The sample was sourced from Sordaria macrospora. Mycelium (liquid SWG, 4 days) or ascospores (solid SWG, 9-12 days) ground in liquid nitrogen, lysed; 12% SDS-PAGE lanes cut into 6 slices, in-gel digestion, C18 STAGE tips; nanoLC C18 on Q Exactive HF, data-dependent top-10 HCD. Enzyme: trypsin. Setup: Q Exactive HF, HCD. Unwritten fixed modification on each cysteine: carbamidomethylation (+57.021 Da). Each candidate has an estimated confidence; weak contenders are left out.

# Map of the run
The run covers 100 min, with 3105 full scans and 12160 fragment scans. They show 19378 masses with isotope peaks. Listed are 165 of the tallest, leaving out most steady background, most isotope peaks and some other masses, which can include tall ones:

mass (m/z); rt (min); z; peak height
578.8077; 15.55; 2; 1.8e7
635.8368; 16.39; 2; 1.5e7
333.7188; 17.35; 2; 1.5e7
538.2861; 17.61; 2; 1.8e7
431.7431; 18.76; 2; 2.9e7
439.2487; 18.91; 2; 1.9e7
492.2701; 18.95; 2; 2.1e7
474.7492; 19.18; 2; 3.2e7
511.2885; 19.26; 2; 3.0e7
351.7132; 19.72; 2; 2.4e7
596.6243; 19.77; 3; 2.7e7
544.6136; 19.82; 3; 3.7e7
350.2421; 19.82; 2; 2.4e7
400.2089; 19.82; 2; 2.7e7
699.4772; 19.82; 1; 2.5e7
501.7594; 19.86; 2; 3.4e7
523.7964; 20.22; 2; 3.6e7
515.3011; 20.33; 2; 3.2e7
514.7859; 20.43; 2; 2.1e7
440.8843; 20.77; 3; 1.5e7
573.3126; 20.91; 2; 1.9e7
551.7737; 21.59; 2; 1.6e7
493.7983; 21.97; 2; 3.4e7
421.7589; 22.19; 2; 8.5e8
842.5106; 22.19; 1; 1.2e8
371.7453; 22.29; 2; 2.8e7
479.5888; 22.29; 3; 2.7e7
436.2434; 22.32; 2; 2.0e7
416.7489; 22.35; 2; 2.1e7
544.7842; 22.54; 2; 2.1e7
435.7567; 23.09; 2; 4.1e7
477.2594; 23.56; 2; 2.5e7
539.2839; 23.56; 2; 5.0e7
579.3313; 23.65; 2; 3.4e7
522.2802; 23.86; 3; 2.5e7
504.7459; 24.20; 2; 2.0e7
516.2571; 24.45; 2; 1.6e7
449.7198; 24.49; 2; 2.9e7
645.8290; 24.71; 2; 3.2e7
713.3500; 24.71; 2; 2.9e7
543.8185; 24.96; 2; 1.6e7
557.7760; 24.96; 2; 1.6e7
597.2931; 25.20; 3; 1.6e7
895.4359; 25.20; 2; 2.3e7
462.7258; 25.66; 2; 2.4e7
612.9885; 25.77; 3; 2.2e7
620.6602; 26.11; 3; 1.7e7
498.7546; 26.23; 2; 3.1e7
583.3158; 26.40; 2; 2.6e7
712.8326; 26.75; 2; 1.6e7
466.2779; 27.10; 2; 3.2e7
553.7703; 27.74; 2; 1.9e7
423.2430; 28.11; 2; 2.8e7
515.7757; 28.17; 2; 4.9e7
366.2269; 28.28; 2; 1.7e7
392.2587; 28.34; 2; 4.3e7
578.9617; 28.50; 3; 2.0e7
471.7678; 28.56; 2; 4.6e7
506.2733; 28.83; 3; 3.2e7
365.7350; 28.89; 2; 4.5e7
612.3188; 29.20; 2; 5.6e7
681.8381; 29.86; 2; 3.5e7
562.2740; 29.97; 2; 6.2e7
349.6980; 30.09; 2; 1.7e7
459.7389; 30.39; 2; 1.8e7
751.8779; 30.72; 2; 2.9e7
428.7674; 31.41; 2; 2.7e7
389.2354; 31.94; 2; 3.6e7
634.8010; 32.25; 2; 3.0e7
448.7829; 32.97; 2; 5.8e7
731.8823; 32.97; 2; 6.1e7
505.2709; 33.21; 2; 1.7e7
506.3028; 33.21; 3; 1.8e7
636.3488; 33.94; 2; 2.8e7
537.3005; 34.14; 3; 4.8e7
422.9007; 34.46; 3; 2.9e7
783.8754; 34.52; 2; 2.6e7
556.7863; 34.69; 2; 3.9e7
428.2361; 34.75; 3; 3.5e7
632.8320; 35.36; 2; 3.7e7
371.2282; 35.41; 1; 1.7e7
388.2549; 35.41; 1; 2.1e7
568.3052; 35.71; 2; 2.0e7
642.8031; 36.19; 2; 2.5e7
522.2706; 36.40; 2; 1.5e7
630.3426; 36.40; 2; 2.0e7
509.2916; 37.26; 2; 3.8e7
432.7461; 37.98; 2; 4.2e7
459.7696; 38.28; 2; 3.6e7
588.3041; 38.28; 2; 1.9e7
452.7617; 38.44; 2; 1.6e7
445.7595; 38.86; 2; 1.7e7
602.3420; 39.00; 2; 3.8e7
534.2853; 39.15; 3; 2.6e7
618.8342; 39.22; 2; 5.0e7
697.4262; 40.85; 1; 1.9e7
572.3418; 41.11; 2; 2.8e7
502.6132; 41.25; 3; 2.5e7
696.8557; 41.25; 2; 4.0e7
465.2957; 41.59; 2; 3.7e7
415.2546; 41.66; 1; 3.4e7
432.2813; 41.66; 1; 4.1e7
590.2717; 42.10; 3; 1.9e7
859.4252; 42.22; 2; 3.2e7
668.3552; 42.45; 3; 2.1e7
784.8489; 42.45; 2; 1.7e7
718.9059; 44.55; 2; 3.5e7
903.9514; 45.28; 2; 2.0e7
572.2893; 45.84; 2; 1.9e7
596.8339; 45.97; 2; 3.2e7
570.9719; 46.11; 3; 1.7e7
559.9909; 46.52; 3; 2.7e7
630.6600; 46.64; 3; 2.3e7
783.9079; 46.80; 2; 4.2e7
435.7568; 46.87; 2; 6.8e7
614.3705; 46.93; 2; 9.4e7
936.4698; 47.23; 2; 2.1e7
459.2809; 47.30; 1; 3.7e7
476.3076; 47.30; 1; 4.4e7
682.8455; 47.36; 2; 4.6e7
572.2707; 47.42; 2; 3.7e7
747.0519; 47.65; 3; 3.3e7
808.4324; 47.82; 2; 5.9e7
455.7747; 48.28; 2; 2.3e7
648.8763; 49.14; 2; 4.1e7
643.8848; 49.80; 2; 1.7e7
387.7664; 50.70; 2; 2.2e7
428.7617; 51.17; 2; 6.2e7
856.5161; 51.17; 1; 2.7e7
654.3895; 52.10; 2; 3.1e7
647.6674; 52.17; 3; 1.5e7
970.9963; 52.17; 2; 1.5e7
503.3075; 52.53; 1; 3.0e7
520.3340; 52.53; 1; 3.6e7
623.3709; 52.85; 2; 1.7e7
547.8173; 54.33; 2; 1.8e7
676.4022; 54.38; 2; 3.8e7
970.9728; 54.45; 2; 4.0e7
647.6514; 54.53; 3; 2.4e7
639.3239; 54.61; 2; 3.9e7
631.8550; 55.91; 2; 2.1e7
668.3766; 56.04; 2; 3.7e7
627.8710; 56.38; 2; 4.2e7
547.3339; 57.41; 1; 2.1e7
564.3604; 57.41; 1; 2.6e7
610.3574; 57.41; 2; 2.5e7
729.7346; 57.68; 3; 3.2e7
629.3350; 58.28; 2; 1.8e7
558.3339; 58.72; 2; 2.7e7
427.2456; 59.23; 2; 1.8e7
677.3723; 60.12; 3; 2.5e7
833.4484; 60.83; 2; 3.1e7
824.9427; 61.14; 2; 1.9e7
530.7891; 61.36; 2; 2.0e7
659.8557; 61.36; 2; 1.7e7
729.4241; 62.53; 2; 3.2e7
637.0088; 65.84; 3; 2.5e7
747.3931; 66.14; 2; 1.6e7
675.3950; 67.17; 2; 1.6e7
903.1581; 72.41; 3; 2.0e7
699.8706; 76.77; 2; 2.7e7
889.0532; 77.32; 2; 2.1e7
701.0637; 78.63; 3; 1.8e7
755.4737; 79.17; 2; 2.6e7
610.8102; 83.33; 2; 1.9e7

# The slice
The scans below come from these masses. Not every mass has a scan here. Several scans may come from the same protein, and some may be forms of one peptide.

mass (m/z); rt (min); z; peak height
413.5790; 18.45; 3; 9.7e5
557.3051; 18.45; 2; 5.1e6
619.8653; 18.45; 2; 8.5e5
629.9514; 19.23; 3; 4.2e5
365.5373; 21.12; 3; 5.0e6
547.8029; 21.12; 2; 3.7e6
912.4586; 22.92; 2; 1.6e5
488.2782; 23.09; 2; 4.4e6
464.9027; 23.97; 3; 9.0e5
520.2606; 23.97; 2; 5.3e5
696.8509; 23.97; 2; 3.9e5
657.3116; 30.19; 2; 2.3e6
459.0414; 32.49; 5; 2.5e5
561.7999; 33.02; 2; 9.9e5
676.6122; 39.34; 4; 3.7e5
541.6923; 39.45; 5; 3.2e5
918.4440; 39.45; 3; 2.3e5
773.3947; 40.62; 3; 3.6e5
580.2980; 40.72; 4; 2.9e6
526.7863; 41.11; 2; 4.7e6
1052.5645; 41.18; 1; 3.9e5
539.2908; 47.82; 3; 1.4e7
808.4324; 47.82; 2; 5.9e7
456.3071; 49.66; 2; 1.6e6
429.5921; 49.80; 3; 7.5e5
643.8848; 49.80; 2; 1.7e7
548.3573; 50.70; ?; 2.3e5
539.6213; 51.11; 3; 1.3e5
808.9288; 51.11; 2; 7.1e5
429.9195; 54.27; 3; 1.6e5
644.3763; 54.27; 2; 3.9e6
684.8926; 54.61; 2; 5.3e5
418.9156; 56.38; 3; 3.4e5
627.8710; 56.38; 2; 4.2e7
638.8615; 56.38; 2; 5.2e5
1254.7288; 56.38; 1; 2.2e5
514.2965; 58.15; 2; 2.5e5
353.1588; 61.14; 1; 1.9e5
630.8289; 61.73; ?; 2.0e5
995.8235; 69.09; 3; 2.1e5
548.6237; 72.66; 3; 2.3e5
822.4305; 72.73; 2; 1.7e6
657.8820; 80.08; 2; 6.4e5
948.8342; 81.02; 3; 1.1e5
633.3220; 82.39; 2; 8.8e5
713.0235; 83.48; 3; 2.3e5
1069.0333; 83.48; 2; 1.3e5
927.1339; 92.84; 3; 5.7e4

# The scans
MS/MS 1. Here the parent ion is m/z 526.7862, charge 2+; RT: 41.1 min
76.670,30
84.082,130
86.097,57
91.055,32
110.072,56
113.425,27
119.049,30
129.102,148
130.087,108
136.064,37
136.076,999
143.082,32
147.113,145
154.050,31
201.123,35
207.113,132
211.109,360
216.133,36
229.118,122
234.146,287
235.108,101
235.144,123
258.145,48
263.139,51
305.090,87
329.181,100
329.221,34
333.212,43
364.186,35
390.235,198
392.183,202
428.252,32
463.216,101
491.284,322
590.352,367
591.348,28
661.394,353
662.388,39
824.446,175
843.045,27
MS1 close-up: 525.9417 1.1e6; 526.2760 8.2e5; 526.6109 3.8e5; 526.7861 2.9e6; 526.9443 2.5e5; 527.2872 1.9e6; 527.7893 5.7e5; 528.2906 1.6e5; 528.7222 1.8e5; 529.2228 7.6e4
Candidate peptides:
  (ac)-SVYAVTGVSK - high, 99%
Protein: Short chain dehydrogenase (SMACR_01191, A0A8S8ZXZ9)
Fragment ions:
imm. K-NH3	84.082
y1-H2O	129.102
y1-NH3	130.087
imm. Y	136.076
y1	147.113
a2	201.123
int YA-CO	207.113
b2-H2O	211.109
y2-H2O	216.133
b2	229.118
y2	234.146
int YA	235.108
int VY-CO	235.144
int VTG	258.145
int VY	263.139
int AVTG	329.181
y3	333.212
a3	364.186
y4	390.235
b3	392.183
b4	463.216
y5	491.284
y6	590.352
y7	661.394
y8	824.446

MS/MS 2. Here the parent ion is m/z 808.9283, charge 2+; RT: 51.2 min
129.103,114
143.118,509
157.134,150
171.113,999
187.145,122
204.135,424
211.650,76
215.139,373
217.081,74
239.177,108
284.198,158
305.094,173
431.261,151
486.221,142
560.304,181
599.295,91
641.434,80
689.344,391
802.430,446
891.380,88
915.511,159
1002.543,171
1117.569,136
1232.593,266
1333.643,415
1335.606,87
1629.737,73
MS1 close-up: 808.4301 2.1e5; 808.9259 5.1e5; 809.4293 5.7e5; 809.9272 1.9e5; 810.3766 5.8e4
Candidate peptides:
  VALTDN(deam)SIIEENLGK - high, 99%
Protein: 60S ribosomal protein L7 (SMACR_02108, A0A8S8ZG88)
Fragment ions:
y1-H2O	129.103
a2	143.118
b2	171.113
int LT-CO	187.145
y2	204.135
int LT	215.139
int TD	217.081
b3	284.198
y4	431.261
int IEEN	486.221
y5	560.304
y6	689.344
y7	802.430
y8	915.511
y9	1002.543
y10	1117.569
y11	1232.593
y12	1333.643

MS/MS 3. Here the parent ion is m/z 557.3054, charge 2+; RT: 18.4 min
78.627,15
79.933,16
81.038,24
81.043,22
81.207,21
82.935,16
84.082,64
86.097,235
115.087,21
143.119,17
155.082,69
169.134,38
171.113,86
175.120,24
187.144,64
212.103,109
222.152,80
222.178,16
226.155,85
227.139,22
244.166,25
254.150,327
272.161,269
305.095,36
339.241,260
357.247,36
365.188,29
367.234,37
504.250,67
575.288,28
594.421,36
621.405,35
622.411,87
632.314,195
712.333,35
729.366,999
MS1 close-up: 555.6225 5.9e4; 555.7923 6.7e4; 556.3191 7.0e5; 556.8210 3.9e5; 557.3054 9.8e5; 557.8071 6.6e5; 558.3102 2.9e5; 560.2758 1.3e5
Candidate peptides:
  LGTIPGAGGSQR - high, 99%
Protein: Probable enoyl-CoA hydratase, mitochondrial (SMACR_02210, A0A8S8ZMR8)
Fragment ions:
imm. L/I	86.097
a2	143.119
int PG	155.082
b2	171.113
y1	175.120
a3	244.166
b3-H2O	254.150
b3	272.161
y8++	365.188
b4-H2O	367.234
y5	504.250
y6	575.288
y7	632.314
y8-NH3	712.333
y8	729.366

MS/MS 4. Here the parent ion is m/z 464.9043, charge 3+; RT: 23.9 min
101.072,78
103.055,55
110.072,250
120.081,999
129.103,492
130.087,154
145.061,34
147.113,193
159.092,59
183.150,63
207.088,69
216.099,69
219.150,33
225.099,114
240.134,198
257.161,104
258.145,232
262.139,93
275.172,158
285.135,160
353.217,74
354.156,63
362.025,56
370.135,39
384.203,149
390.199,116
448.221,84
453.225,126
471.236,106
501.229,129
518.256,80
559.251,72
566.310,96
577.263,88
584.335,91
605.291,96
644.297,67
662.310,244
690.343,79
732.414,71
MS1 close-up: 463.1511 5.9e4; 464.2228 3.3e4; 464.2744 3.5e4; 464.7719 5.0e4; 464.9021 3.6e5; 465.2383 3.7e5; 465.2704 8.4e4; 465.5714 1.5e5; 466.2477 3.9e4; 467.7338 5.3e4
Candidate peptides:
  VFHSLFGSQDQK - high, 99%
Protein: Probable enoyl-CoA hydratase, mitochondrial (SMACR_02210, A0A8S8ZMR8)
Fragment ions:
imm. Q	101.072
imm. H	110.072
imm. F	120.081
y1-H2O	129.103
y1-NH3	130.087
int GS	145.061
y1	147.113
int HS-H2O	207.088
int SQ	216.099
a2	219.150
int HS	225.099
y2-H2O	257.161
y2-NH3	258.145
y2	275.172
int FH	285.135
b3	384.203
y3	390.199
b4-H2O	453.225
b4	471.236
y4-NH3	501.229
y4	518.256
b5-H2O	566.310
y5	605.291
y6-H2O	644.297
y6	662.310

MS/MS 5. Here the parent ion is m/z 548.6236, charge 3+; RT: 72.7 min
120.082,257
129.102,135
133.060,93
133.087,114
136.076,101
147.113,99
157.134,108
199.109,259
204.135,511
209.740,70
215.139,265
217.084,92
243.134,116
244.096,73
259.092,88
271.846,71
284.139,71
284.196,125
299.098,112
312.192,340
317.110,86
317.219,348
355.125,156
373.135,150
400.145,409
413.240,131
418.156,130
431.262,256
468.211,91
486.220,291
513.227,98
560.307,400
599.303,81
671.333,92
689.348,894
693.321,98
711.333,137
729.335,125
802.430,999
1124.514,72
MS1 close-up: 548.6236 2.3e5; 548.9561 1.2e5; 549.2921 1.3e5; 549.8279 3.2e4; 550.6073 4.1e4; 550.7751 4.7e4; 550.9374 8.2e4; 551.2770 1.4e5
Against scan 2, this peptide measures about 27.01 Da heavier. Shared peaks include that scan's y2, y4, y5, y6 and y7.
Candidate peptides:
  (fo)-VALTDNSIIEENLGK - fairly high, 90%
Protein: 60S ribosomal protein L7 (SMACR_02108, A0A8S8ZG88)
Fragment ions:
y1-H2O	129.102
y1	147.113
b2	199.109
y2	204.135
int LT	215.139
int TD	217.084
int IE	243.134
int EN	244.096
int EE	259.092
a3	284.196
int DNS-H2O	299.098
b3	312.192
int DNS	317.110
y3	317.219
int EEN-H2O	355.125
int EEN	373.135
b4	413.240
int TDNS	418.156
y4	431.262
int IEEN	486.220
y5	560.307
y6-H2O	671.333
y6	689.348
b7-H2O	711.333
b7	729.335
y7	802.430

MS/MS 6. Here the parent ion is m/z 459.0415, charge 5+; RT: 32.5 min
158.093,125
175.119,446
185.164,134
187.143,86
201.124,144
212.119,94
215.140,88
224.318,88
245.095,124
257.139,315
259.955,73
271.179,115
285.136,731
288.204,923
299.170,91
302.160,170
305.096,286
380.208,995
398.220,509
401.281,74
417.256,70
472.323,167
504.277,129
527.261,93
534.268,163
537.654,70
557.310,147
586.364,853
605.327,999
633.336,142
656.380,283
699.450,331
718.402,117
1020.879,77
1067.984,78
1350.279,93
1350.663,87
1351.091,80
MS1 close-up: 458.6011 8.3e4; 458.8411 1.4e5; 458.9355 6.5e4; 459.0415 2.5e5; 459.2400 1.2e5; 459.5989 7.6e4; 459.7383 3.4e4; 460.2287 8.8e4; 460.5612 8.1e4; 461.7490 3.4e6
Candidate peptides:
  HFIEGGDLGNREEHINALIR at M+1 - fairly high, 85%
Protein: 60S ribosomal protein L7 (SMACR_02108, A0A8S8ZG88)
Fragment ions:
y1-NH3	158.093
y1	175.119
a2	257.139
y2-NH3	271.179
b2	285.136
y2	288.204
int INA	299.170
b3-H2O	380.208
b3	398.220
y3	401.281
y4	472.323
b4	527.261
y5	586.364
y6	699.450

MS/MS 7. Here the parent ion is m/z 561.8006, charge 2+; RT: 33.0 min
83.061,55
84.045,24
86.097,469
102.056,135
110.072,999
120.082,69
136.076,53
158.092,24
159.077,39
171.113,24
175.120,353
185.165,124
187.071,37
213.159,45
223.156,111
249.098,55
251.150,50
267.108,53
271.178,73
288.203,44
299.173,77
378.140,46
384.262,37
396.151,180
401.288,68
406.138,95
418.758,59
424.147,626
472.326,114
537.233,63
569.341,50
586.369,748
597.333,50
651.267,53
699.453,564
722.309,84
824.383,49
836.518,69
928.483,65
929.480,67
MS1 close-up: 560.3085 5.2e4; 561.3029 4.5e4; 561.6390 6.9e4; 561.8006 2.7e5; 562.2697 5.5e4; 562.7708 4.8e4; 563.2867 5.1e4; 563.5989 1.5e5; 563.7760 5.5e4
Candidate peptides:
  (fo)-EEHINALIR - fairly high, 85%
Protein: 60S ribosomal protein L7 (SMACR_02108, A0A8S8ZG88)
Fragment ions:
imm. E-H2O	84.045
imm. L/I	86.097
imm. E	102.056
imm. H	110.072
y1-NH3	158.092
y1	175.120
int HI-CO	223.156
int EH-H2O	249.098
int HI	251.150
int EH	267.108
y2-NH3	271.178
y2	288.203
int INA	299.173
y3-NH3	384.262
a3	396.151
y3	401.288
b3-H2O	406.138
y7++	418.758
b3	424.147
y4	472.326
b4	537.233
y5-NH3	569.341
y5	586.369
b5	651.267
y6	699.453
b6	722.309
y7	836.518

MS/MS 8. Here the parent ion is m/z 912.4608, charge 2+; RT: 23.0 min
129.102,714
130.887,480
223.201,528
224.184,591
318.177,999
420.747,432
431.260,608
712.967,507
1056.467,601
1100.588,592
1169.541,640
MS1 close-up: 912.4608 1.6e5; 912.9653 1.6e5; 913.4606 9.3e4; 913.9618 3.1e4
Candidate peptides:
  ASIEEGHGGAFISHLGNK - fairly high, 90%
Protein: Short chain dehydrogenase (SMACR_01191, A0A8S8ZXZ9)
Fragment ions:
y1-H2O	129.102
y3	318.177
y4	431.260
b11	1056.467
y11	1100.588
b12	1169.541

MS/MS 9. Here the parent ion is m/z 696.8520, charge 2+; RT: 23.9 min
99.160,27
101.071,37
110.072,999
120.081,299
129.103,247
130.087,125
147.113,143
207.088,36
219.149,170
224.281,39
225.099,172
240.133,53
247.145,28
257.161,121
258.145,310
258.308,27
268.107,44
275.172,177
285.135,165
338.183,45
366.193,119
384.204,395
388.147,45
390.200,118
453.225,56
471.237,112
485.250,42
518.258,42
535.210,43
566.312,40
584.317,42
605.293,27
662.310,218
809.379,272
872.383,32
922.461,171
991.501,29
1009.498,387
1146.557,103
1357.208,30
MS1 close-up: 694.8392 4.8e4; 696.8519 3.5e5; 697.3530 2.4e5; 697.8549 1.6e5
Same neutral mass as scan 4, in a different charge state and at about the same time. Recurring here: that scan's b3, b4, y1, y2, y3, y4, y5 and y6.
Candidate peptides:
  VFHSLFGSQDQK - high, 99%
Protein: Probable enoyl-CoA hydratase, mitochondrial (SMACR_02210, A0A8S8ZMR8)
Fragment ions:
imm. Q	101.071
imm. H	110.072
imm. F	120.081
y1-H2O	129.103
y1-NH3	130.087
y1	147.113
int HS-H2O	207.088
a2	219.149
int HS	225.099
b2	247.145
y2-H2O	257.161
y2-NH3	258.145
y2	275.172
int FH	285.135
int HSL	338.183
b3	384.204
int GSQD	388.147
y3	390.200
b4-H2O	453.225
b4	471.237
int FHSL	485.250
y4	518.258
b5-H2O	566.312
b5	584.317
y5	605.293
y6	662.310
y7	809.379
y8	922.461
y9	1009.498
y10	1146.557

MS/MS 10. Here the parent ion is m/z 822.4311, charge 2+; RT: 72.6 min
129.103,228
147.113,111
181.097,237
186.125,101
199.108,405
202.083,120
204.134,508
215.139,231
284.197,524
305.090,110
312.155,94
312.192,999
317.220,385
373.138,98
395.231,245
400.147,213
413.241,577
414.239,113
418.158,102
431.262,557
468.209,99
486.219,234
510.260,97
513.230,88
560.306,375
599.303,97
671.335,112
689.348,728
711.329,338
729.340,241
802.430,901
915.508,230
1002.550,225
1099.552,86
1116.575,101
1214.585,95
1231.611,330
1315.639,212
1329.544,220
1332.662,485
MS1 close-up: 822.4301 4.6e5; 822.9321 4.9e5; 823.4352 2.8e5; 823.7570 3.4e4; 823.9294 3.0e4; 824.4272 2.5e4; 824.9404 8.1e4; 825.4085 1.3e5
Same neutral mass as scan 5, in a different charge state and at about the same time. Recurring here: that scan's b7, y1, y2, y3, y4, y5, y6 and y7.
Candidate peptides:
  (fo)-VALTDNSIIEENLGK - fairly high, 90%
Protein: 60S ribosomal protein L7 (SMACR_02108, A0A8S8ZG88)
Fragment ions:
y1-H2O	129.103
y1	147.113
b2-H2O	181.097
y2-H2O	186.125
b2	199.108
int NS	202.083
y2	204.134
int LT	215.139
a3	284.197
b3	312.192
y3	317.220
int EEN	373.138
b4-H2O	395.231
b4	413.241
y4-NH3	414.239
int TDNS	418.158
y4	431.262
int IEEN	486.219
b5-H2O	510.260
y5	560.306
y6-H2O	671.335
y6	689.348
b7-H2O	711.329
b7	729.340
y7	802.430
y8	915.508
y9	1002.550
y10-NH3	1099.552
y10	1116.575
y11-NH3	1214.585
y11	1231.611
y12-NH3	1315.639
y12	1332.662

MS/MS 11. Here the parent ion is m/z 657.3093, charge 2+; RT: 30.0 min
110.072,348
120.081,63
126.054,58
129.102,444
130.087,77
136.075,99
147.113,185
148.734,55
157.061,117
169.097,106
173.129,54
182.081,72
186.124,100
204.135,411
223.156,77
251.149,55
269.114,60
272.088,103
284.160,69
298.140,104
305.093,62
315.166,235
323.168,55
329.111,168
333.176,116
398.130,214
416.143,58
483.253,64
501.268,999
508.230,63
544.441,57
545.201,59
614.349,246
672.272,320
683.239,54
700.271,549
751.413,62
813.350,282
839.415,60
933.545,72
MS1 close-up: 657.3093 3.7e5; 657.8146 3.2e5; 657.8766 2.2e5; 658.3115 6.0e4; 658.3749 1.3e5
Candidate peptides:
  (fo)-QDGSFHIPAEGK - fairly high, 90%
Protein: 60S ribosomal protein L7 (SMACR_02108, A0A8S8ZG88)
Fragment ions:
imm. H	110.072
imm. F	120.081
y1-H2O	129.102
y1-NH3	130.087
y1	147.113
b1	157.061
int PA	169.097
y2-H2O	186.124
y2	204.135
int HI-CO	223.156
int HI	251.149
b2	272.088
int PAE	298.140
y3-H2O	315.166
b3	329.111
y3	333.176
b4-H2O	398.130
b4	416.143
y5-H2O	483.253
y5	501.268
b5-H2O	545.201
y6	614.349
a6	672.272
b6-NH3	683.239
b6	700.271
y7	751.413
b7	813.350

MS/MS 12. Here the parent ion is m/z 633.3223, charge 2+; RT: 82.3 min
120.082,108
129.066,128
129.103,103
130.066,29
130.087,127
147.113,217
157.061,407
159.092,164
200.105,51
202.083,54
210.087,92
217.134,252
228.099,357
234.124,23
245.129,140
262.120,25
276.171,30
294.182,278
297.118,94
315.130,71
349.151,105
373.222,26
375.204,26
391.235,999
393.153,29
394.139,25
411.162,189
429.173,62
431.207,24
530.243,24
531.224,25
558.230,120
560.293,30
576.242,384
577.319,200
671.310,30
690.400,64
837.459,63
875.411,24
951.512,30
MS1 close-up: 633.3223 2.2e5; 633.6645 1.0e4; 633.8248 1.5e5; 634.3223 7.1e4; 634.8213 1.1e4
Candidate peptides:
  (fo)-QASNFLWPFK - fairly high, 90%
Protein: 60S ribosomal protein L7 (SMACR_02108, A0A8S8ZG88)
Fragment ions:
imm. F	120.082
a1	129.066
y1-H2O	129.103
y1-NH3	130.087
y1	147.113
b1	157.061
imm. W	159.092
a2	200.105
int SN	202.083
b2-H2O	210.087
int PF-CO	217.134
b2	228.099
int NF-CO	234.124
int PF	245.129
int NF	262.120
y2-H2O	276.171
y2	294.182
b3-H2O	297.118
b3	315.130
int SNF	349.151
y3-H2O	373.222
int NFL	375.204
y3	391.235
b4-H2O	411.162
b4	429.173
int WPF	431.207
b5-H2O	558.230
y4-NH3	560.293
b5	576.242
y4	577.319
b6-H2O	671.310
y5	690.400
b7	875.411
y7	951.512

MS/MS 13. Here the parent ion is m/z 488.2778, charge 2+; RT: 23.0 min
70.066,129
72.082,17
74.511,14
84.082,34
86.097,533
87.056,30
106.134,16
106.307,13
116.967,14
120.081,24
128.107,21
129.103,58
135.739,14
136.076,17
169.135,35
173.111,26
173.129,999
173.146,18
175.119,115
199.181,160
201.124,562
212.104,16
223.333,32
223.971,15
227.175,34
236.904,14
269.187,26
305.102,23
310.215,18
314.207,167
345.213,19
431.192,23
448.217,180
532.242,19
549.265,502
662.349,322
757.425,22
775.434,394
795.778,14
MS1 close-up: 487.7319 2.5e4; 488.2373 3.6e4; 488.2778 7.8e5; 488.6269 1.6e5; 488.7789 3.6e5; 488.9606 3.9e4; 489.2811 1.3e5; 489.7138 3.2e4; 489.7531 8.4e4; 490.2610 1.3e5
Candidate peptides:
  SILLTGSER - high, 99%
Protein: Probable enoyl-CoA hydratase, mitochondrial (SMACR_02210, A0A8S8ZMR8)
Fragment ions:
imm. L/I	86.097
a2	173.129
y1	175.119
int IL-CO	199.181
b2	201.124
int IL	227.175
b3	314.207
y4-NH3	431.192
y4	448.217
y5-NH3	532.242
y5	549.265
y6	662.349
y7-H2O	757.425
y7	775.434

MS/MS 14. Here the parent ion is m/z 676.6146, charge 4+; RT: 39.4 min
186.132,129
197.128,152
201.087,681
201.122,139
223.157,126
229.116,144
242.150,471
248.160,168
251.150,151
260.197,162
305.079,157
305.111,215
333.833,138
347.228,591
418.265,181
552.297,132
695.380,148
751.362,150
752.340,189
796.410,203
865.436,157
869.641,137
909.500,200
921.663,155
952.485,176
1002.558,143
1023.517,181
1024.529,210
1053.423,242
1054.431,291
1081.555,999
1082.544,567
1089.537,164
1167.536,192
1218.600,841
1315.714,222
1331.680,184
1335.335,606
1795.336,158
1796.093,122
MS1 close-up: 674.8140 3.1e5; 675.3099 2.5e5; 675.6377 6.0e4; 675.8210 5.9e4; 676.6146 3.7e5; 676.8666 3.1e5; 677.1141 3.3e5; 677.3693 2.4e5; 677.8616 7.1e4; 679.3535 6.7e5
Candidate peptides:
  VAAELGDRPNVHILHGDLTNYASLK - high, 99%
Protein: Short chain dehydrogenase (SMACR_01191, A0A8S8ZXZ9)
Fragment ions:
int AE	201.087
y4-NH3++	201.122
int HI-CO	223.157
int DL	229.116
b3	242.150
int HI	251.150
y2	260.197
y3	347.228
y4	418.265
y6	695.380
y7	796.410
y8	909.500
b10	1023.517
y9	1024.529
y10	1081.555
y11	1218.600
y12	1331.680

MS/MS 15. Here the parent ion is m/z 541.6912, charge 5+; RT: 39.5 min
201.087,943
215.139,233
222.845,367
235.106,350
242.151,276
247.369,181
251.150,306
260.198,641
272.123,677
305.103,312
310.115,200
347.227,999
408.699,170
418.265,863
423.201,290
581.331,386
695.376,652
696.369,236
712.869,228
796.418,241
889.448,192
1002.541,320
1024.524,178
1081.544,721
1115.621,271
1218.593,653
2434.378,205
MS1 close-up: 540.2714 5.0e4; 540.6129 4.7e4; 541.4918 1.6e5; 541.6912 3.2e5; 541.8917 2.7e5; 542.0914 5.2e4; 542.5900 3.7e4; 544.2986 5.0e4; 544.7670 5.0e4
Candidate peptides:
  VAAELGDRPNVHILHGDLTNYASLK at M+1 - medium, 80%
  VAAELGDRPN(deam)VHILHGDLTNYASLK - very low, 5%
Protein: Short chain dehydrogenase (SMACR_01191, A0A8S8ZXZ9)
Fragment ions under the best match:
int AE	201.087
int LT	215.139
int YA	235.106
b3	242.151
int HI	251.150
y2	260.198
int AAE	272.123
int HGD	310.115
y3	347.227
y4	418.265
int LHGD	423.201
y5	581.331
y6	695.376
y7	796.418
b17-NH3++	889.448
y9	1024.524
y10	1081.544
y11	1218.593

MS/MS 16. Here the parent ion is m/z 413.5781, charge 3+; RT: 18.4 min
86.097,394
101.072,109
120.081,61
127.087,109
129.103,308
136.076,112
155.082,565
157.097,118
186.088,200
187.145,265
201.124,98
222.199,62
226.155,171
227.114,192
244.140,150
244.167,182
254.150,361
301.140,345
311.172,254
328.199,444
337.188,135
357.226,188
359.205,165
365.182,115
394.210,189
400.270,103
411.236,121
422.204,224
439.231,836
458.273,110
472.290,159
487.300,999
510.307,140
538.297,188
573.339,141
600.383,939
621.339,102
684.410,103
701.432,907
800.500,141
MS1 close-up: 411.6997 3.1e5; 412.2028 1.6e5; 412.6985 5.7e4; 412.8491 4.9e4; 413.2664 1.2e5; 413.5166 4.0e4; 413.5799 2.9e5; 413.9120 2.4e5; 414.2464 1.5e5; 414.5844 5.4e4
Candidate peptides:
  PGVGQVTLSRPK - high, 99%
Protein: Probable enoyl-CoA hydratase, mitochondrial (SMACR_02210, A0A8S8ZMR8)
Fragment ions:
imm. L/I	86.097
imm. Q	101.072
a2	127.087
y1-H2O	129.103
b2	155.082
int GV	157.097
int GQ	186.088
int VT	201.124
a3	226.155
int SR	244.140
y2	244.167
b3	254.150
b4	311.172
int LSR	357.226
y3	400.270
a5	411.236
b5-NH3	422.204
b5	439.231
int TLSR	458.273
y4	487.300
a6	510.307
b6	538.297
y5	600.383
b7-H2O	621.339
y6-NH3	684.410
y6	701.432
y7	800.500

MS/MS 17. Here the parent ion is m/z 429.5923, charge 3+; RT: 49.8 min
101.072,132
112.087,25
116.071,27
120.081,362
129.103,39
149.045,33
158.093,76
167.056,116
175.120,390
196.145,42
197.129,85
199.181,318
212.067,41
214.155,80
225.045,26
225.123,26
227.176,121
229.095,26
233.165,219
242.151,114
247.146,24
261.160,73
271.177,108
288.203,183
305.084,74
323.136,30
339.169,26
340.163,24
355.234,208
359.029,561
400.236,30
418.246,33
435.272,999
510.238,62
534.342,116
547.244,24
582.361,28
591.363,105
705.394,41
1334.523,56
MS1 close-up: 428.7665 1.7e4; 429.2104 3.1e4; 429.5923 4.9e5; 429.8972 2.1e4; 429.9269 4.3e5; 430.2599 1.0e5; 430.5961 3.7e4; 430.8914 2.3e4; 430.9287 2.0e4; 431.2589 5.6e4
Candidate peptides:
  LLQINNGVFIR - high, 99%
Protein: 60S ribosomal protein L7 (SMACR_02108, A0A8S8ZG88)
Fragment ions:
imm. Q	101.072
imm. R-NH3	112.087
imm. F	120.081
y1-NH3	158.093
y1	175.120
a2	199.181
int LQ-CO	214.155
b2	227.176
int NN	229.095
int FI-CO	233.165
int LQ	242.151
int VF	247.146
int FI	261.160
y2-NH3	271.177
y2	288.203
b3	355.234
y3-NH3	418.246
y3	435.272
y4	534.342
b5	582.361
y5	591.363

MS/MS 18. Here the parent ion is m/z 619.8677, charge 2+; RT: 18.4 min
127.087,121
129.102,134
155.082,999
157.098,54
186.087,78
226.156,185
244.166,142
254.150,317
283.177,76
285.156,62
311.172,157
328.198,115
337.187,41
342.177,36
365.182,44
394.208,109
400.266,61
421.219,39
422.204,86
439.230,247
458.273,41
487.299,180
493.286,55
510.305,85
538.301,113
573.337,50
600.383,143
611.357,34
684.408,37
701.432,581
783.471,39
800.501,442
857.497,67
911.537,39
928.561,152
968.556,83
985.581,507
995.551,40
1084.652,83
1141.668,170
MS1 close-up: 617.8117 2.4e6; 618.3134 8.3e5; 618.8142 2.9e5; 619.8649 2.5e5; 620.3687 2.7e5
The same neutral mass as scan 16, in a different charge state and at about the same time. Recurring here: scan 16's b5, b6, y2, y3, y4, y5, y6 and y7.
Candidate peptides:
  PGVGQVTLSRPK - high, 99%
Protein: Probable enoyl-CoA hydratase, mitochondrial (SMACR_02210, A0A8S8ZMR8)
Fragment ions:
a2	127.087
y1-H2O	129.102
b2	155.082
int GV	157.098
int GQ	186.087
a3	226.156
y2	244.166
b3	254.150
a4	283.177
int VGQ	285.156
b4	311.172
int GVGQ	342.177
y3	400.266
b5-H2O	421.219
b5-NH3	422.204
b5	439.230
int TLSR	458.273
y4	487.299
a6	510.305
b6	538.301
y5	600.383
precursor-NH3++	611.357
y6-NH3	684.408
y6	701.432
y7-NH3	783.471
y7	800.501
y8-NH3	911.537
y8	928.561
y9-NH3	968.556
y9	985.581
y10	1084.652
y11	1141.668

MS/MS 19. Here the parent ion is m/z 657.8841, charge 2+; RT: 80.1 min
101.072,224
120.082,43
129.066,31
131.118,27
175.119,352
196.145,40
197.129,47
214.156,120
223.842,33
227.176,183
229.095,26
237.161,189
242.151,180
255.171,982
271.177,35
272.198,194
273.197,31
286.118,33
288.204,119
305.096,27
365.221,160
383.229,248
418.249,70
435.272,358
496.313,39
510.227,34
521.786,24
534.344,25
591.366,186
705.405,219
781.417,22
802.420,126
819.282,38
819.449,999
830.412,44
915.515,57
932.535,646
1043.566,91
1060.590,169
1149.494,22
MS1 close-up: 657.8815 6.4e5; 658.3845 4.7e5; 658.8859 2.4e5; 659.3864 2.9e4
Against scan 17, this peptide measures about 28.00 Da heavier. Shared peaks include scan 17's y1, y2, y3, y4 and y5. Shifted by that mass: scan 17's b2 to 255.171, b3 to 383.229.
Candidate peptides:
  (fo)-LLQINNGVFIR - fairly high, 85%
Protein: 60S ribosomal protein L7 (SMACR_02108, A0A8S8ZG88)
Fragment ions:
imm. Q	101.072
imm. F	120.082
y1	175.119
int LQ-CO	214.156
a2	227.176
int NN	229.095
b2-H2O	237.161
int LQ	242.151
b2	255.171
y2-NH3	271.177
y2	288.204
b3-H2O	365.221
b3	383.229
y3-NH3	418.249
y3	435.272
b4	496.313
y4	534.344
y5	591.366
y6	705.405
b7	781.417
y7-NH3	802.420
y7	819.449
y8	932.535
y9-NH3	1043.566
y9	1060.590

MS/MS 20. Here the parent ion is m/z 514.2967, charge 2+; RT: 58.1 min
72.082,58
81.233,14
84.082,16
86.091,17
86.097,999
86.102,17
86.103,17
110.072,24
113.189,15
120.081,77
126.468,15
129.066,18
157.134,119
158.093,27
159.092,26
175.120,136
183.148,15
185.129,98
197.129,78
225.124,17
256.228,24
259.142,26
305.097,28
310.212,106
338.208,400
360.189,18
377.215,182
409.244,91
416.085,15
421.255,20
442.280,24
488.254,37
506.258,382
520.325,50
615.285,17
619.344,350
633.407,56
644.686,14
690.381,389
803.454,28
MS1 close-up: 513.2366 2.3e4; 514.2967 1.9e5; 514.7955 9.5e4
Candidate peptides:
  (pyro)-QIIALETTR - high, 99%
Protein: RNase III domain-containing protein (SMACR_05079, A0A8S8ZWS2)
Fragment ions:
imm. L/I	86.097
int IA-CO	157.134
y1-NH3	158.093
y1	175.120
int IA	185.129
a2	197.129
b2	225.124
y2-NH3	259.142
a3	310.212
b3	338.208
y3-NH3	360.189
y3	377.215
b4	409.244
y4-H2O	488.254
y4	506.258
y5	619.344
y6	690.381
y7	803.454

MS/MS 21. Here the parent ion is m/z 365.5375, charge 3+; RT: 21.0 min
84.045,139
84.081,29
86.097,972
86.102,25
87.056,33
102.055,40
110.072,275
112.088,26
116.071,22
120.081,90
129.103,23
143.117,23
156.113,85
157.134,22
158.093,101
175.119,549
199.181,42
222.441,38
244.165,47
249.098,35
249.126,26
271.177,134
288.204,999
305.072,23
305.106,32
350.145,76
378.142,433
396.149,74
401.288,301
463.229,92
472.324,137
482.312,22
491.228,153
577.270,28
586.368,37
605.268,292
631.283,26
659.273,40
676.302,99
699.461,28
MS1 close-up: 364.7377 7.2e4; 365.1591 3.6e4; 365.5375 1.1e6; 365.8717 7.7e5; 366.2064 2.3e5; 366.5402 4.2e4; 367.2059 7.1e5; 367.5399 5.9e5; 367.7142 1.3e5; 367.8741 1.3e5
Against scan 7, this peptide measures about 28.00 Da lighter. The peaks in common include scan 7's y1, y2, y3, y4 and y5. Shifted by that mass: that scan's b3 to 396.149.
Candidate peptides:
  EEHINALIR - high, 99%
Protein: 60S ribosomal protein L7 (SMACR_02108, A0A8S8ZG88)
Fragment ions:
imm. E-H2O	84.045
imm. L/I	86.097
imm. N	87.056
a1	102.055
imm. H	110.072
imm. R-NH3	112.088
y1-NH3	158.093
y1	175.119
y2-NH3	271.177
y2	288.204
b3-H2O	378.142
b3	396.149
y3	401.288
y4	472.324
b4-H2O	491.228
y5	586.368
b5-H2O	605.268
b6-H2O	676.302

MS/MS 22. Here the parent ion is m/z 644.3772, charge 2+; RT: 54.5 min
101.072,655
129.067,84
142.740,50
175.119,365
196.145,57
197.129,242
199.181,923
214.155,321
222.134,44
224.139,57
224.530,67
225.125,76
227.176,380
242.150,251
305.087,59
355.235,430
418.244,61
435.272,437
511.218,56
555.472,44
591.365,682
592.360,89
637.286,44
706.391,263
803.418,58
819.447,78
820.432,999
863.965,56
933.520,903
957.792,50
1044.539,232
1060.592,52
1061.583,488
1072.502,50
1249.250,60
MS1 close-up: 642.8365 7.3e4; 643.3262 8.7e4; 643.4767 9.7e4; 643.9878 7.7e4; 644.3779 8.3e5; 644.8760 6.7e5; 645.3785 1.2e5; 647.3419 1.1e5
Relative to scan 17, the neutral mass is about 0.98 Da heavier. Recurring here: scan 17's b2, b3, y1, y3 and y5.
Candidate peptides:
  LLQINN(deam)GVFIR - high, 99%
Protein: 60S ribosomal protein L7 (SMACR_02108, A0A8S8ZG88)
Fragment ions:
imm. Q	101.072
y1	175.119
a2	199.181
int LQ-CO	214.155
b2	227.176
int LQ	242.150
b3	355.235
y3-NH3	418.244
y3	435.272
y5	591.365
y6	706.391
y7	820.432
y8	933.520
y9-NH3	1044.539
y9	1061.583

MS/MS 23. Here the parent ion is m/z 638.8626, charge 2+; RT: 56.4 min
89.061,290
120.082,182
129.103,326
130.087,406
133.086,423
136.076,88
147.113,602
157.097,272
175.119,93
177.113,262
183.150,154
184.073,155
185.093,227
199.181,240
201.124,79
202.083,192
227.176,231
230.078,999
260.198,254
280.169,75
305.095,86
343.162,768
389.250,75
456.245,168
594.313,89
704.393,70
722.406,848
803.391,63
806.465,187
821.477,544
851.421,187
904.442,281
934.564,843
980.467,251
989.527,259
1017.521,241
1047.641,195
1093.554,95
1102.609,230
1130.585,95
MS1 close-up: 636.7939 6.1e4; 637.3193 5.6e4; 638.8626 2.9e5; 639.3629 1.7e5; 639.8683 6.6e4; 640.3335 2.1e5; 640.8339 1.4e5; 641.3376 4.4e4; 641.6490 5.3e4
Candidate peptides:
  NDILVPETLLK plus a sodium ion in place of a proton (+21.982 Da), site not determined - fairly high, 90%
Protein: 60S ribosomal protein L7 (SMACR_02108, A0A8S8ZG88)
Fragment ions:
y1-H2O	129.103
y1-NH3	130.087
y1	147.113
int IL-CO	199.181
a2	202.083
int IL	227.176
b2	230.078
y2	260.198
b3	343.162
b4	456.245
y6-H2O	704.393
y6	722.406
b7	803.391
y7	821.477
b8	904.442
y8	934.564
a9	989.527
b9	1017.521
y9	1047.641

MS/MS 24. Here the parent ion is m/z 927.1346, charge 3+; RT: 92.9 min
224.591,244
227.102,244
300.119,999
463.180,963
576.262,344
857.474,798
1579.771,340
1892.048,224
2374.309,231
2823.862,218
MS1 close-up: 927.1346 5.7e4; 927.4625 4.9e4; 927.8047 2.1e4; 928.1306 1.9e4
Candidate peptides:
  (fo)-GVDYLVANAGIVPEFDAYGPVSALADK - low, 40%
Protein: Short chain dehydrogenase (SMACR_01191, A0A8S8ZXZ9), if the peptide is right
Fragment ions:
int PE	227.102
b3	300.119
b4	463.180
b5	576.262
y9	857.474
y15	1579.771

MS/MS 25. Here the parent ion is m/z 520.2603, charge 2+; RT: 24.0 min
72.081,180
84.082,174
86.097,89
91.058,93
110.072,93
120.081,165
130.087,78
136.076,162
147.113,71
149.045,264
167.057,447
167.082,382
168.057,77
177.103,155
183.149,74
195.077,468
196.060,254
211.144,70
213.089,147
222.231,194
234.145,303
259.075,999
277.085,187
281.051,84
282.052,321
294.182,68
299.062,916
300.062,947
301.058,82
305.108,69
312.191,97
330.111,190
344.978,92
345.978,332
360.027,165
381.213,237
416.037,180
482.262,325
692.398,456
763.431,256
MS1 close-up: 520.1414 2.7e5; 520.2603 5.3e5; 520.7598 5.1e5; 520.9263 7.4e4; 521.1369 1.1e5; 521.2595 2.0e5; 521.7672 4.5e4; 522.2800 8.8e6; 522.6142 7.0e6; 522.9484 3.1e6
Candidate peptides:
  EM(ox)APLTFSK - high, 99%
Protein: Probable enoyl-CoA hydratase, mitochondrial (SMACR_02210, A0A8S8ZMR8)
Fragment ions:
imm. K-NH3	84.082
imm. L/I	86.097
imm. F	120.081
y1-NH3	130.087
y1	147.113
b2-CH4SO	213.089
y2	234.145
b2-H2O	259.075
b2	277.085
int PLT-H2O	294.182
int PLT	312.191
b3-H2O	330.111
y3	381.213
y4	482.262
y6	692.398
y7	763.431

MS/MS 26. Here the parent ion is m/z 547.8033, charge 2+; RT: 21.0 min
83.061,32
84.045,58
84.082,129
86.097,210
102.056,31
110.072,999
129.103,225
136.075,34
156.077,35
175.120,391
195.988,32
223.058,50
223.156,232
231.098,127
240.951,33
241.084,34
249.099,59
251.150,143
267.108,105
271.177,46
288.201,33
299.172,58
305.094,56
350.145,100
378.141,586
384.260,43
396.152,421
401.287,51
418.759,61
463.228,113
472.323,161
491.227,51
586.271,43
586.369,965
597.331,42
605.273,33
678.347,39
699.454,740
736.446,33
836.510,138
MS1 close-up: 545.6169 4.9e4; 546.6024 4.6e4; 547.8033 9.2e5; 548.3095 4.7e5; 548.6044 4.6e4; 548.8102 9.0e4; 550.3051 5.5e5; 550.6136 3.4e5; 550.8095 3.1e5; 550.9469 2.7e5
The same neutral mass as scan 21, at another charge and at about the same time. Recurring here: that scan's b3, y1, y2, y3, y4 and y5.
Candidate peptides:
  EEHINALIR - high, 99%
Protein: 60S ribosomal protein L7 (SMACR_02108, A0A8S8ZG88)
Fragment ions:
imm. E-H2O	84.045
imm. L/I	86.097
a1	102.056
imm. H	110.072
y1	175.120
int HI-CO	223.156
a2	231.098
b2-H2O	241.084
int EH-H2O	249.099
int HI	251.150
int EH	267.108
y2-NH3	271.177
y2	288.201
int INA	299.172
b3-H2O	378.141
y3-NH3	384.260
b3	396.152
y3	401.287
y7++	418.759
y4	472.323
b4-H2O	491.227
y5	586.369
b5-H2O	605.273
y6	699.454
y7	836.510

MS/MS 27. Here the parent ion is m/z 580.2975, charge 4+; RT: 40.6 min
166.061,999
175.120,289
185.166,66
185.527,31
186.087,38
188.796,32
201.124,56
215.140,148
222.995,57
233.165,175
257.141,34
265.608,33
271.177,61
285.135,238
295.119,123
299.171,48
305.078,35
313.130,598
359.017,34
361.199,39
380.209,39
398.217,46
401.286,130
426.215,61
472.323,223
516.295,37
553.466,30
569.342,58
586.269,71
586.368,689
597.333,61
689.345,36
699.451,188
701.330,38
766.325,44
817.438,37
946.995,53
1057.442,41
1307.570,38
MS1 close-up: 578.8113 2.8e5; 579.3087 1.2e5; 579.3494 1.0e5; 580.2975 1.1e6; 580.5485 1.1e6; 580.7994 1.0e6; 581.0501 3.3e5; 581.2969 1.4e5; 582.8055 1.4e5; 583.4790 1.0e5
Candidate peptides:
  (fo)-HFIEGGDLGNREEHINALIR - low, 40%
Protein: 60S ribosomal protein L7 (SMACR_02108, A0A8S8ZG88), if the peptide is right
Fragment ions:
b1	166.061
y1	175.120
int NA	186.087
y2-NH3	271.177
a2	285.135
b2-H2O	295.119
int INA	299.171
b2	313.130
a3	398.217
y3	401.286
b3	426.215
y4	472.323
y5-NH3	569.342
y5	586.368
y6	699.451

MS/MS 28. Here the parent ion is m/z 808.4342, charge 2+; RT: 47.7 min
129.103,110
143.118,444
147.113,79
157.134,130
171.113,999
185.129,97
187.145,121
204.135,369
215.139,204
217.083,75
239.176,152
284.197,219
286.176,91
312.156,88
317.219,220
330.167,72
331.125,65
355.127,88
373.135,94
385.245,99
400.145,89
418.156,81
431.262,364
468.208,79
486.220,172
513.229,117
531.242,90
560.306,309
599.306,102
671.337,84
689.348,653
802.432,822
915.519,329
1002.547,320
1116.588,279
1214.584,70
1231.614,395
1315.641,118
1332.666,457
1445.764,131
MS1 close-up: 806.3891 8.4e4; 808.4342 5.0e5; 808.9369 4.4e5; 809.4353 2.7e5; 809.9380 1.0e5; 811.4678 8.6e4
Compared with scan 2, the neutral mass is about 0.99 Da lighter. Shared peaks include scan 2's b3, y2, y4, y5, y6, y7, y8 and y9. Shifted by that mass: scan 2's y10 to 1116.588, y11 to 1231.614, y12 to 1332.666.
Candidate peptides:
  VALTDNSIIEENLGK - high, 99%
Protein: 60S ribosomal protein L7 (SMACR_02108, A0A8S8ZG88)
Fragment ions:
y1-H2O	129.103
a2	143.118
y1	147.113
int AL-CO	157.134
b2	171.113
int AL	185.129
int LT-CO	187.145
y2	204.135
int LT	215.139
int TD	217.083
b3	284.197
int ALT	286.176
int LTD-H2O	312.156
y3	317.219
int LTD	330.167
int TDN	331.125
int EEN-H2O	355.127
int EEN	373.135
b4	385.245
int TDNS	418.156
y4	431.262
int IEEN	486.220
y5	560.306
y6-H2O	671.337
y6	689.348
y7	802.432
y8	915.519
y9	1002.547
y10	1116.588
y11-NH3	1214.584
y11	1231.614
y12-NH3	1315.641
y12	1332.666

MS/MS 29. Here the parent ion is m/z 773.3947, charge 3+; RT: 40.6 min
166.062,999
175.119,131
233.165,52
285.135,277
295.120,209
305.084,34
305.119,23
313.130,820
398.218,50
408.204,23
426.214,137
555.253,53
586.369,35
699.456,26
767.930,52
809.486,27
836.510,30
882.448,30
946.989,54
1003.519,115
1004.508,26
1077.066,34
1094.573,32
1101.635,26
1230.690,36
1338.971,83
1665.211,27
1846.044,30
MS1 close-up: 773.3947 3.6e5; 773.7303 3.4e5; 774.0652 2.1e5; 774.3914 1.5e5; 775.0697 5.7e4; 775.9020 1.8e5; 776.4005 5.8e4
Candidate peptides:
  (fo)-HFIEGGDLGNREEHINALIR - low, 40%
Protein: 60S ribosomal protein L7 (SMACR_02108, A0A8S8ZG88), if the peptide is right
Fragment ions:
b1	166.062
y1	175.119
a2	285.135
b2-H2O	295.120
b2	313.130
a3	398.218
b3-H2O	408.204
b3	426.214
b4	555.253
y5	586.369
y6	699.456
y13++	767.930
y7	836.510
y16++	882.448
y17++	946.989
y18++	1003.519
y19++	1077.066

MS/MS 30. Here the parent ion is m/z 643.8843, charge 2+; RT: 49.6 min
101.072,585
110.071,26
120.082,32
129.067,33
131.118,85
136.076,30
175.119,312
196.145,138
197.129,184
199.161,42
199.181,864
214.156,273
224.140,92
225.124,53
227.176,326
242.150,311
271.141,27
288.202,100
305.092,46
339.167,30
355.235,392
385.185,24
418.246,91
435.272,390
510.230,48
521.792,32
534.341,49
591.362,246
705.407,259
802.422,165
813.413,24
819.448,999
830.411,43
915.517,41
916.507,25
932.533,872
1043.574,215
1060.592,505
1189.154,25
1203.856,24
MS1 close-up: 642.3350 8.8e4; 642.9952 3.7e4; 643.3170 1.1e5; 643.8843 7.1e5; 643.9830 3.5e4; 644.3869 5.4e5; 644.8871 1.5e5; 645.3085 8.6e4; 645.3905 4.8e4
Same neutral mass as scan 17, at another charge and at about the same time. Recurring here: scan 17's b2, b3, y1, y2, y3, y4 and y5.
Candidate peptides:
  LLQINNGVFIR - high, 99%
Protein: 60S ribosomal protein L7 (SMACR_02108, A0A8S8ZG88)
Fragment ions:
imm. Q	101.072
imm. F	120.082
y1	175.119
a2	199.181
int LQ-CO	214.156
b2	227.176
int LQ	242.150
int NGV	271.141
y2	288.202
b3	355.235
int NNGV	385.185
y3-NH3	418.246
y3	435.272
y4	534.341
y5	591.362
y6	705.407
y7-NH3	802.422
y7	819.448
y8	932.533
y9-NH3	1043.574
y9	1060.592

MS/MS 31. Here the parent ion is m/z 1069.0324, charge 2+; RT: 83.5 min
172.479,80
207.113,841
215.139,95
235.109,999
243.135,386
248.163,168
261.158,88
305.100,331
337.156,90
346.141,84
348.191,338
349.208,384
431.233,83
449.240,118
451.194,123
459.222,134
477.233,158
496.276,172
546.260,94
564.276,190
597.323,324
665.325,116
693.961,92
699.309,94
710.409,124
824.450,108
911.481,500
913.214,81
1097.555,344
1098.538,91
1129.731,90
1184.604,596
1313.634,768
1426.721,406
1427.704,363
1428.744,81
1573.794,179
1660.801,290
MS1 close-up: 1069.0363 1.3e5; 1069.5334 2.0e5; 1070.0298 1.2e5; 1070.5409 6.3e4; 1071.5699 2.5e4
Candidate peptides:
  AYLESFIESWSNLTFTTK - high, 99%
Protein: Probable enoyl-CoA hydratase, mitochondrial (SMACR_02210, A0A8S8ZMR8)
Fragment ions:
a2	207.113
int LT	215.139
b2	235.109
int LE	243.135
y2	248.163
int FI	261.158
b3	348.191
y3	349.208
a4	449.240
b4-H2O	459.222
b4	477.233
y4	496.276
b5-H2O	546.260
y5	597.323
y6	710.409
y7	824.450
y8	911.481
y9	1097.555
y10	1184.604
y11	1313.634
y12	1426.721
y13	1573.794

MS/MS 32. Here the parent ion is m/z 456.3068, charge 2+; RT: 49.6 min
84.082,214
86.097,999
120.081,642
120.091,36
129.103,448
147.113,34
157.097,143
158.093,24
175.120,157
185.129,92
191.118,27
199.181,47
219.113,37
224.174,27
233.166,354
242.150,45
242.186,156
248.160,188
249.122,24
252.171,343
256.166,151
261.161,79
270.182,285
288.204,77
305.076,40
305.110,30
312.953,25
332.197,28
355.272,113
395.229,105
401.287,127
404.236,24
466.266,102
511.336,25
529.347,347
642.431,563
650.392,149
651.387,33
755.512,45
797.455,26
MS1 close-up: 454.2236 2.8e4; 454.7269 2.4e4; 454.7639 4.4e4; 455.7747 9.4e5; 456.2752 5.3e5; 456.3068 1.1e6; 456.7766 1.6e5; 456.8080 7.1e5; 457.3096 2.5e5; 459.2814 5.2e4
Candidate peptides:
  (fo)-KILQLLR - medium, 80%
  K(fo)ILQLLR - very low, 5%
Protein: 60S ribosomal protein L7 (SMACR_02108, A0A8S8ZG88)
Fragment ions under the best match:
imm. K-NH3	84.082
imm. L/I	86.097
a1	129.103
b1	157.097
y1-NH3	158.093
y1	175.120
int LQ	242.150
a2	242.186
b2-H2O	252.171
b4++	256.166
b2	270.182
y2	288.204
a3	355.272
y3	401.287
y4-H2O	511.336
y4	529.347
y5	642.431
y6	755.512

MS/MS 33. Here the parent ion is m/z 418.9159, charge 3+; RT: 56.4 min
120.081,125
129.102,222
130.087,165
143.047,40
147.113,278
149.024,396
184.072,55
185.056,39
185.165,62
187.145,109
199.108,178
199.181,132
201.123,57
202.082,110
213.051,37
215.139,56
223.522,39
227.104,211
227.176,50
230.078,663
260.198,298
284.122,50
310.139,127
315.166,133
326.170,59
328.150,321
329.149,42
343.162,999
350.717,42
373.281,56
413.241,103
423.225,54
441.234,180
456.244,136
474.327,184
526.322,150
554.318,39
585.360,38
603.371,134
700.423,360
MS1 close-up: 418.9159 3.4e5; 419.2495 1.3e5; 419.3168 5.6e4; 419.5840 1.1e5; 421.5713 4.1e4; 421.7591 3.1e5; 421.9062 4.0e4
Relative to scan 23, the neutral mass is about 21.98 Da lighter. The peaks in common include scan 23's b2, b3, b4, y1 and y2. Shifted by that mass: that scan's y6 to 700.423.
Candidate peptides:
  NDILVPETLLK - high, 99%
Protein: 60S ribosomal protein L7 (SMACR_02108, A0A8S8ZG88)
Fragment ions:
y1-H2O	129.102
y1-NH3	130.087
y1	147.113
y3++	187.145
int PE-CO	199.108
int IL-CO	199.181
a2	202.082
b2-NH3	213.051
int TL	215.139
int PE	227.104
int IL	227.176
b2	230.078
y2	260.198
int PET-H2O	310.139
a3	315.166
int VPE	326.170
int PET	328.150
b3	343.162
y6++	350.717
y3	373.281
precursor-NH3+++	413.241
int PETL	441.234
b4	456.244
y4	474.327
int PETLL	554.318
y5-H2O	585.360
y5	603.371
y6	700.423

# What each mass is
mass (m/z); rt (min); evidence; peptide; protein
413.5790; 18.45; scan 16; PGVGQVTLSRPK; Probable enoyl-CoA hydratase, mitochondrial (A0A8S8ZMR8)
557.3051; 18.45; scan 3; LGTIPGAGGSQR; Probable enoyl-CoA hydratase, mitochondrial (A0A8S8ZMR8)
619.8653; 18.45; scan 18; PGVGQVTLSRPK; Probable enoyl-CoA hydratase, mitochondrial (A0A8S8ZMR8)
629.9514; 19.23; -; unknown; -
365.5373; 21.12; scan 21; EEHINALIR; 60S ribosomal protein L7 (A0A8S8ZG88)
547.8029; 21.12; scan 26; EEHINALIR; 60S ribosomal protein L7 (A0A8S8ZG88)
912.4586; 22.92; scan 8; ASIEEGHGGAFISHLGNK; Short chain dehydrogenase (A0A8S8ZXZ9)
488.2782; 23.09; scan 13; SILLTGSER; Probable enoyl-CoA hydratase, mitochondrial (A0A8S8ZMR8)
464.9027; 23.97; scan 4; VFHSLFGSQDQK; Probable enoyl-CoA hydratase, mitochondrial (A0A8S8ZMR8)
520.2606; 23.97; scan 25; EM(ox)APLTFSK; Probable enoyl-CoA hydratase, mitochondrial (A0A8S8ZMR8)
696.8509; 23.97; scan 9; VFHSLFGSQDQK; Probable enoyl-CoA hydratase, mitochondrial (A0A8S8ZMR8)
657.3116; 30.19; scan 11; (fo)-QDGSFHIPAEGK; 60S ribosomal protein L7 (A0A8S8ZG88)
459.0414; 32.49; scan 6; HFIEGGDLGNREEHINALIR at M+1; 60S ribosomal protein L7 (A0A8S8ZG88)
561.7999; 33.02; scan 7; (fo)-EEHINALIR; 60S ribosomal protein L7 (A0A8S8ZG88)
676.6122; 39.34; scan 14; VAAELGDRPNVHILHGDLTNYASLK; Short chain dehydrogenase (A0A8S8ZXZ9)
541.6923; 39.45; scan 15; VAAELGDRPNVHILHGDLTNYASLK at M+1 (uncertain); Short chain dehydrogenase (A0A8S8ZXZ9)
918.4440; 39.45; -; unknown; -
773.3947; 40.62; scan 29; (fo)-HFIEGGDLGNREEHINALIR (only a guess); 60S ribosomal protein L7 (A0A8S8ZG88), if the peptide is right
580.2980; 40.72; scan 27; (fo)-HFIEGGDLGNREEHINALIR (only a guess); 60S ribosomal protein L7 (A0A8S8ZG88), if the peptide is right
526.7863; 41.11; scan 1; (ac)-SVYAVTGVSK; Short chain dehydrogenase (A0A8S8ZXZ9)
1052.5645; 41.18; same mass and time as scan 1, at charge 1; (ac)-SVYAVTGVSK; Short chain dehydrogenase (A0A8S8ZXZ9)
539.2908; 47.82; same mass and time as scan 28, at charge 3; VALTDNSIIEENLGK; 60S ribosomal protein L7 (A0A8S8ZG88)
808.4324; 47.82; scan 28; VALTDNSIIEENLGK; 60S ribosomal protein L7 (A0A8S8ZG88)
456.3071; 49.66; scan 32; (fo)-KILQLLR (site uncertain); 60S ribosomal protein L7 (A0A8S8ZG88)
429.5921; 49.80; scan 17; LLQINNGVFIR; 60S ribosomal protein L7 (A0A8S8ZG88)
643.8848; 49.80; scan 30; LLQINNGVFIR; 60S ribosomal protein L7 (A0A8S8ZG88)
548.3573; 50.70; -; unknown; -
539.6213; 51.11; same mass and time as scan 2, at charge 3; VALTDN(deam)SIIEENLGK; 60S ribosomal protein L7 (A0A8S8ZG88)
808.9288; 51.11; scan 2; VALTDN(deam)SIIEENLGK; 60S ribosomal protein L7 (A0A8S8ZG88)
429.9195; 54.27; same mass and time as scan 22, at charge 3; LLQINN(deam)GVFIR; 60S ribosomal protein L7 (A0A8S8ZG88)
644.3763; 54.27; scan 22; LLQINN(deam)GVFIR; 60S ribosomal protein L7 (A0A8S8ZG88)
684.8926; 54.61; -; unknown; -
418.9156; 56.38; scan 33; NDILVPETLLK; 60S ribosomal protein L7 (A0A8S8ZG88)
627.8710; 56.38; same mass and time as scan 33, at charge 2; NDILVPETLLK; 60S ribosomal protein L7 (A0A8S8ZG88)
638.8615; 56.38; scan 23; NDILVPETLLK plus a sodium ion in place of a proton (+21.982 Da), site not determined; 60S ribosomal protein L7 (A0A8S8ZG88)
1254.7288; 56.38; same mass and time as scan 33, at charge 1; NDILVPETLLK; 60S ribosomal protein L7 (A0A8S8ZG88)
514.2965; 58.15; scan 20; (pyro)-QIIALETTR; RNase III domain-containing protein (A0A8S8ZWS2)
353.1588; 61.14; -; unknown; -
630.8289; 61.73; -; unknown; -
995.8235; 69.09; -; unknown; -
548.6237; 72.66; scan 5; (fo)-VALTDNSIIEENLGK; 60S ribosomal protein L7 (A0A8S8ZG88)
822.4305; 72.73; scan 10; (fo)-VALTDNSIIEENLGK; 60S ribosomal protein L7 (A0A8S8ZG88)
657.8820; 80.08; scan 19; (fo)-LLQINNGVFIR; 60S ribosomal protein L7 (A0A8S8ZG88)
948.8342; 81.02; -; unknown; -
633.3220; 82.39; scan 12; (fo)-QASNFLWPFK; 60S ribosomal protein L7 (A0A8S8ZG88)
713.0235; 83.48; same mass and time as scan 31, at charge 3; AYLESFIESWSNLTFTTK; Probable enoyl-CoA hydratase, mitochondrial (A0A8S8ZMR8)
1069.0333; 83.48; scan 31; AYLESFIESWSNLTFTTK; Probable enoyl-CoA hydratase, mitochondrial (A0A8S8ZMR8)
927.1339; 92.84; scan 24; (fo)-GVDYLVANAGIVPEFDAYGPVSALADK (only a guess); Short chain dehydrogenase (A0A8S8ZXZ9), if the peptide is right

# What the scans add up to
- Scans 1, 8, 14 and 15: 3 peptides of Short chain dehydrogenase (SMACR_01191, A0A8S8ZXZ9). These scans cover residues 2-11, 43-67 and 252-269 of its 272 residues. Scan 24 may belong here too.
- Scans 2, 5, 6, 7, 10, 11, 12, 17, 19, 21, 22, 23, 26, 28, 30, 32 and 33: 8 peptides of 60S ribosomal protein L7 (SMACR_02108, A0A8S8ZG88). These scans cover residues 9-19, 76-87, 106-123, 166-180, 202-211 and 226-245 of its 248 residues. Scans 27 and 29 may belong here too.
- Scans 3, 4, 9, 13, 16, 18, 25 and 31: 6 peptides of Probable enoyl-CoA hydratase, mitochondrial (SMACR_02210, A0A8S8ZMR8). These scans cover residues 53-64, 92-100, 110-136, 176-187 and 272-283 of its 300 residues.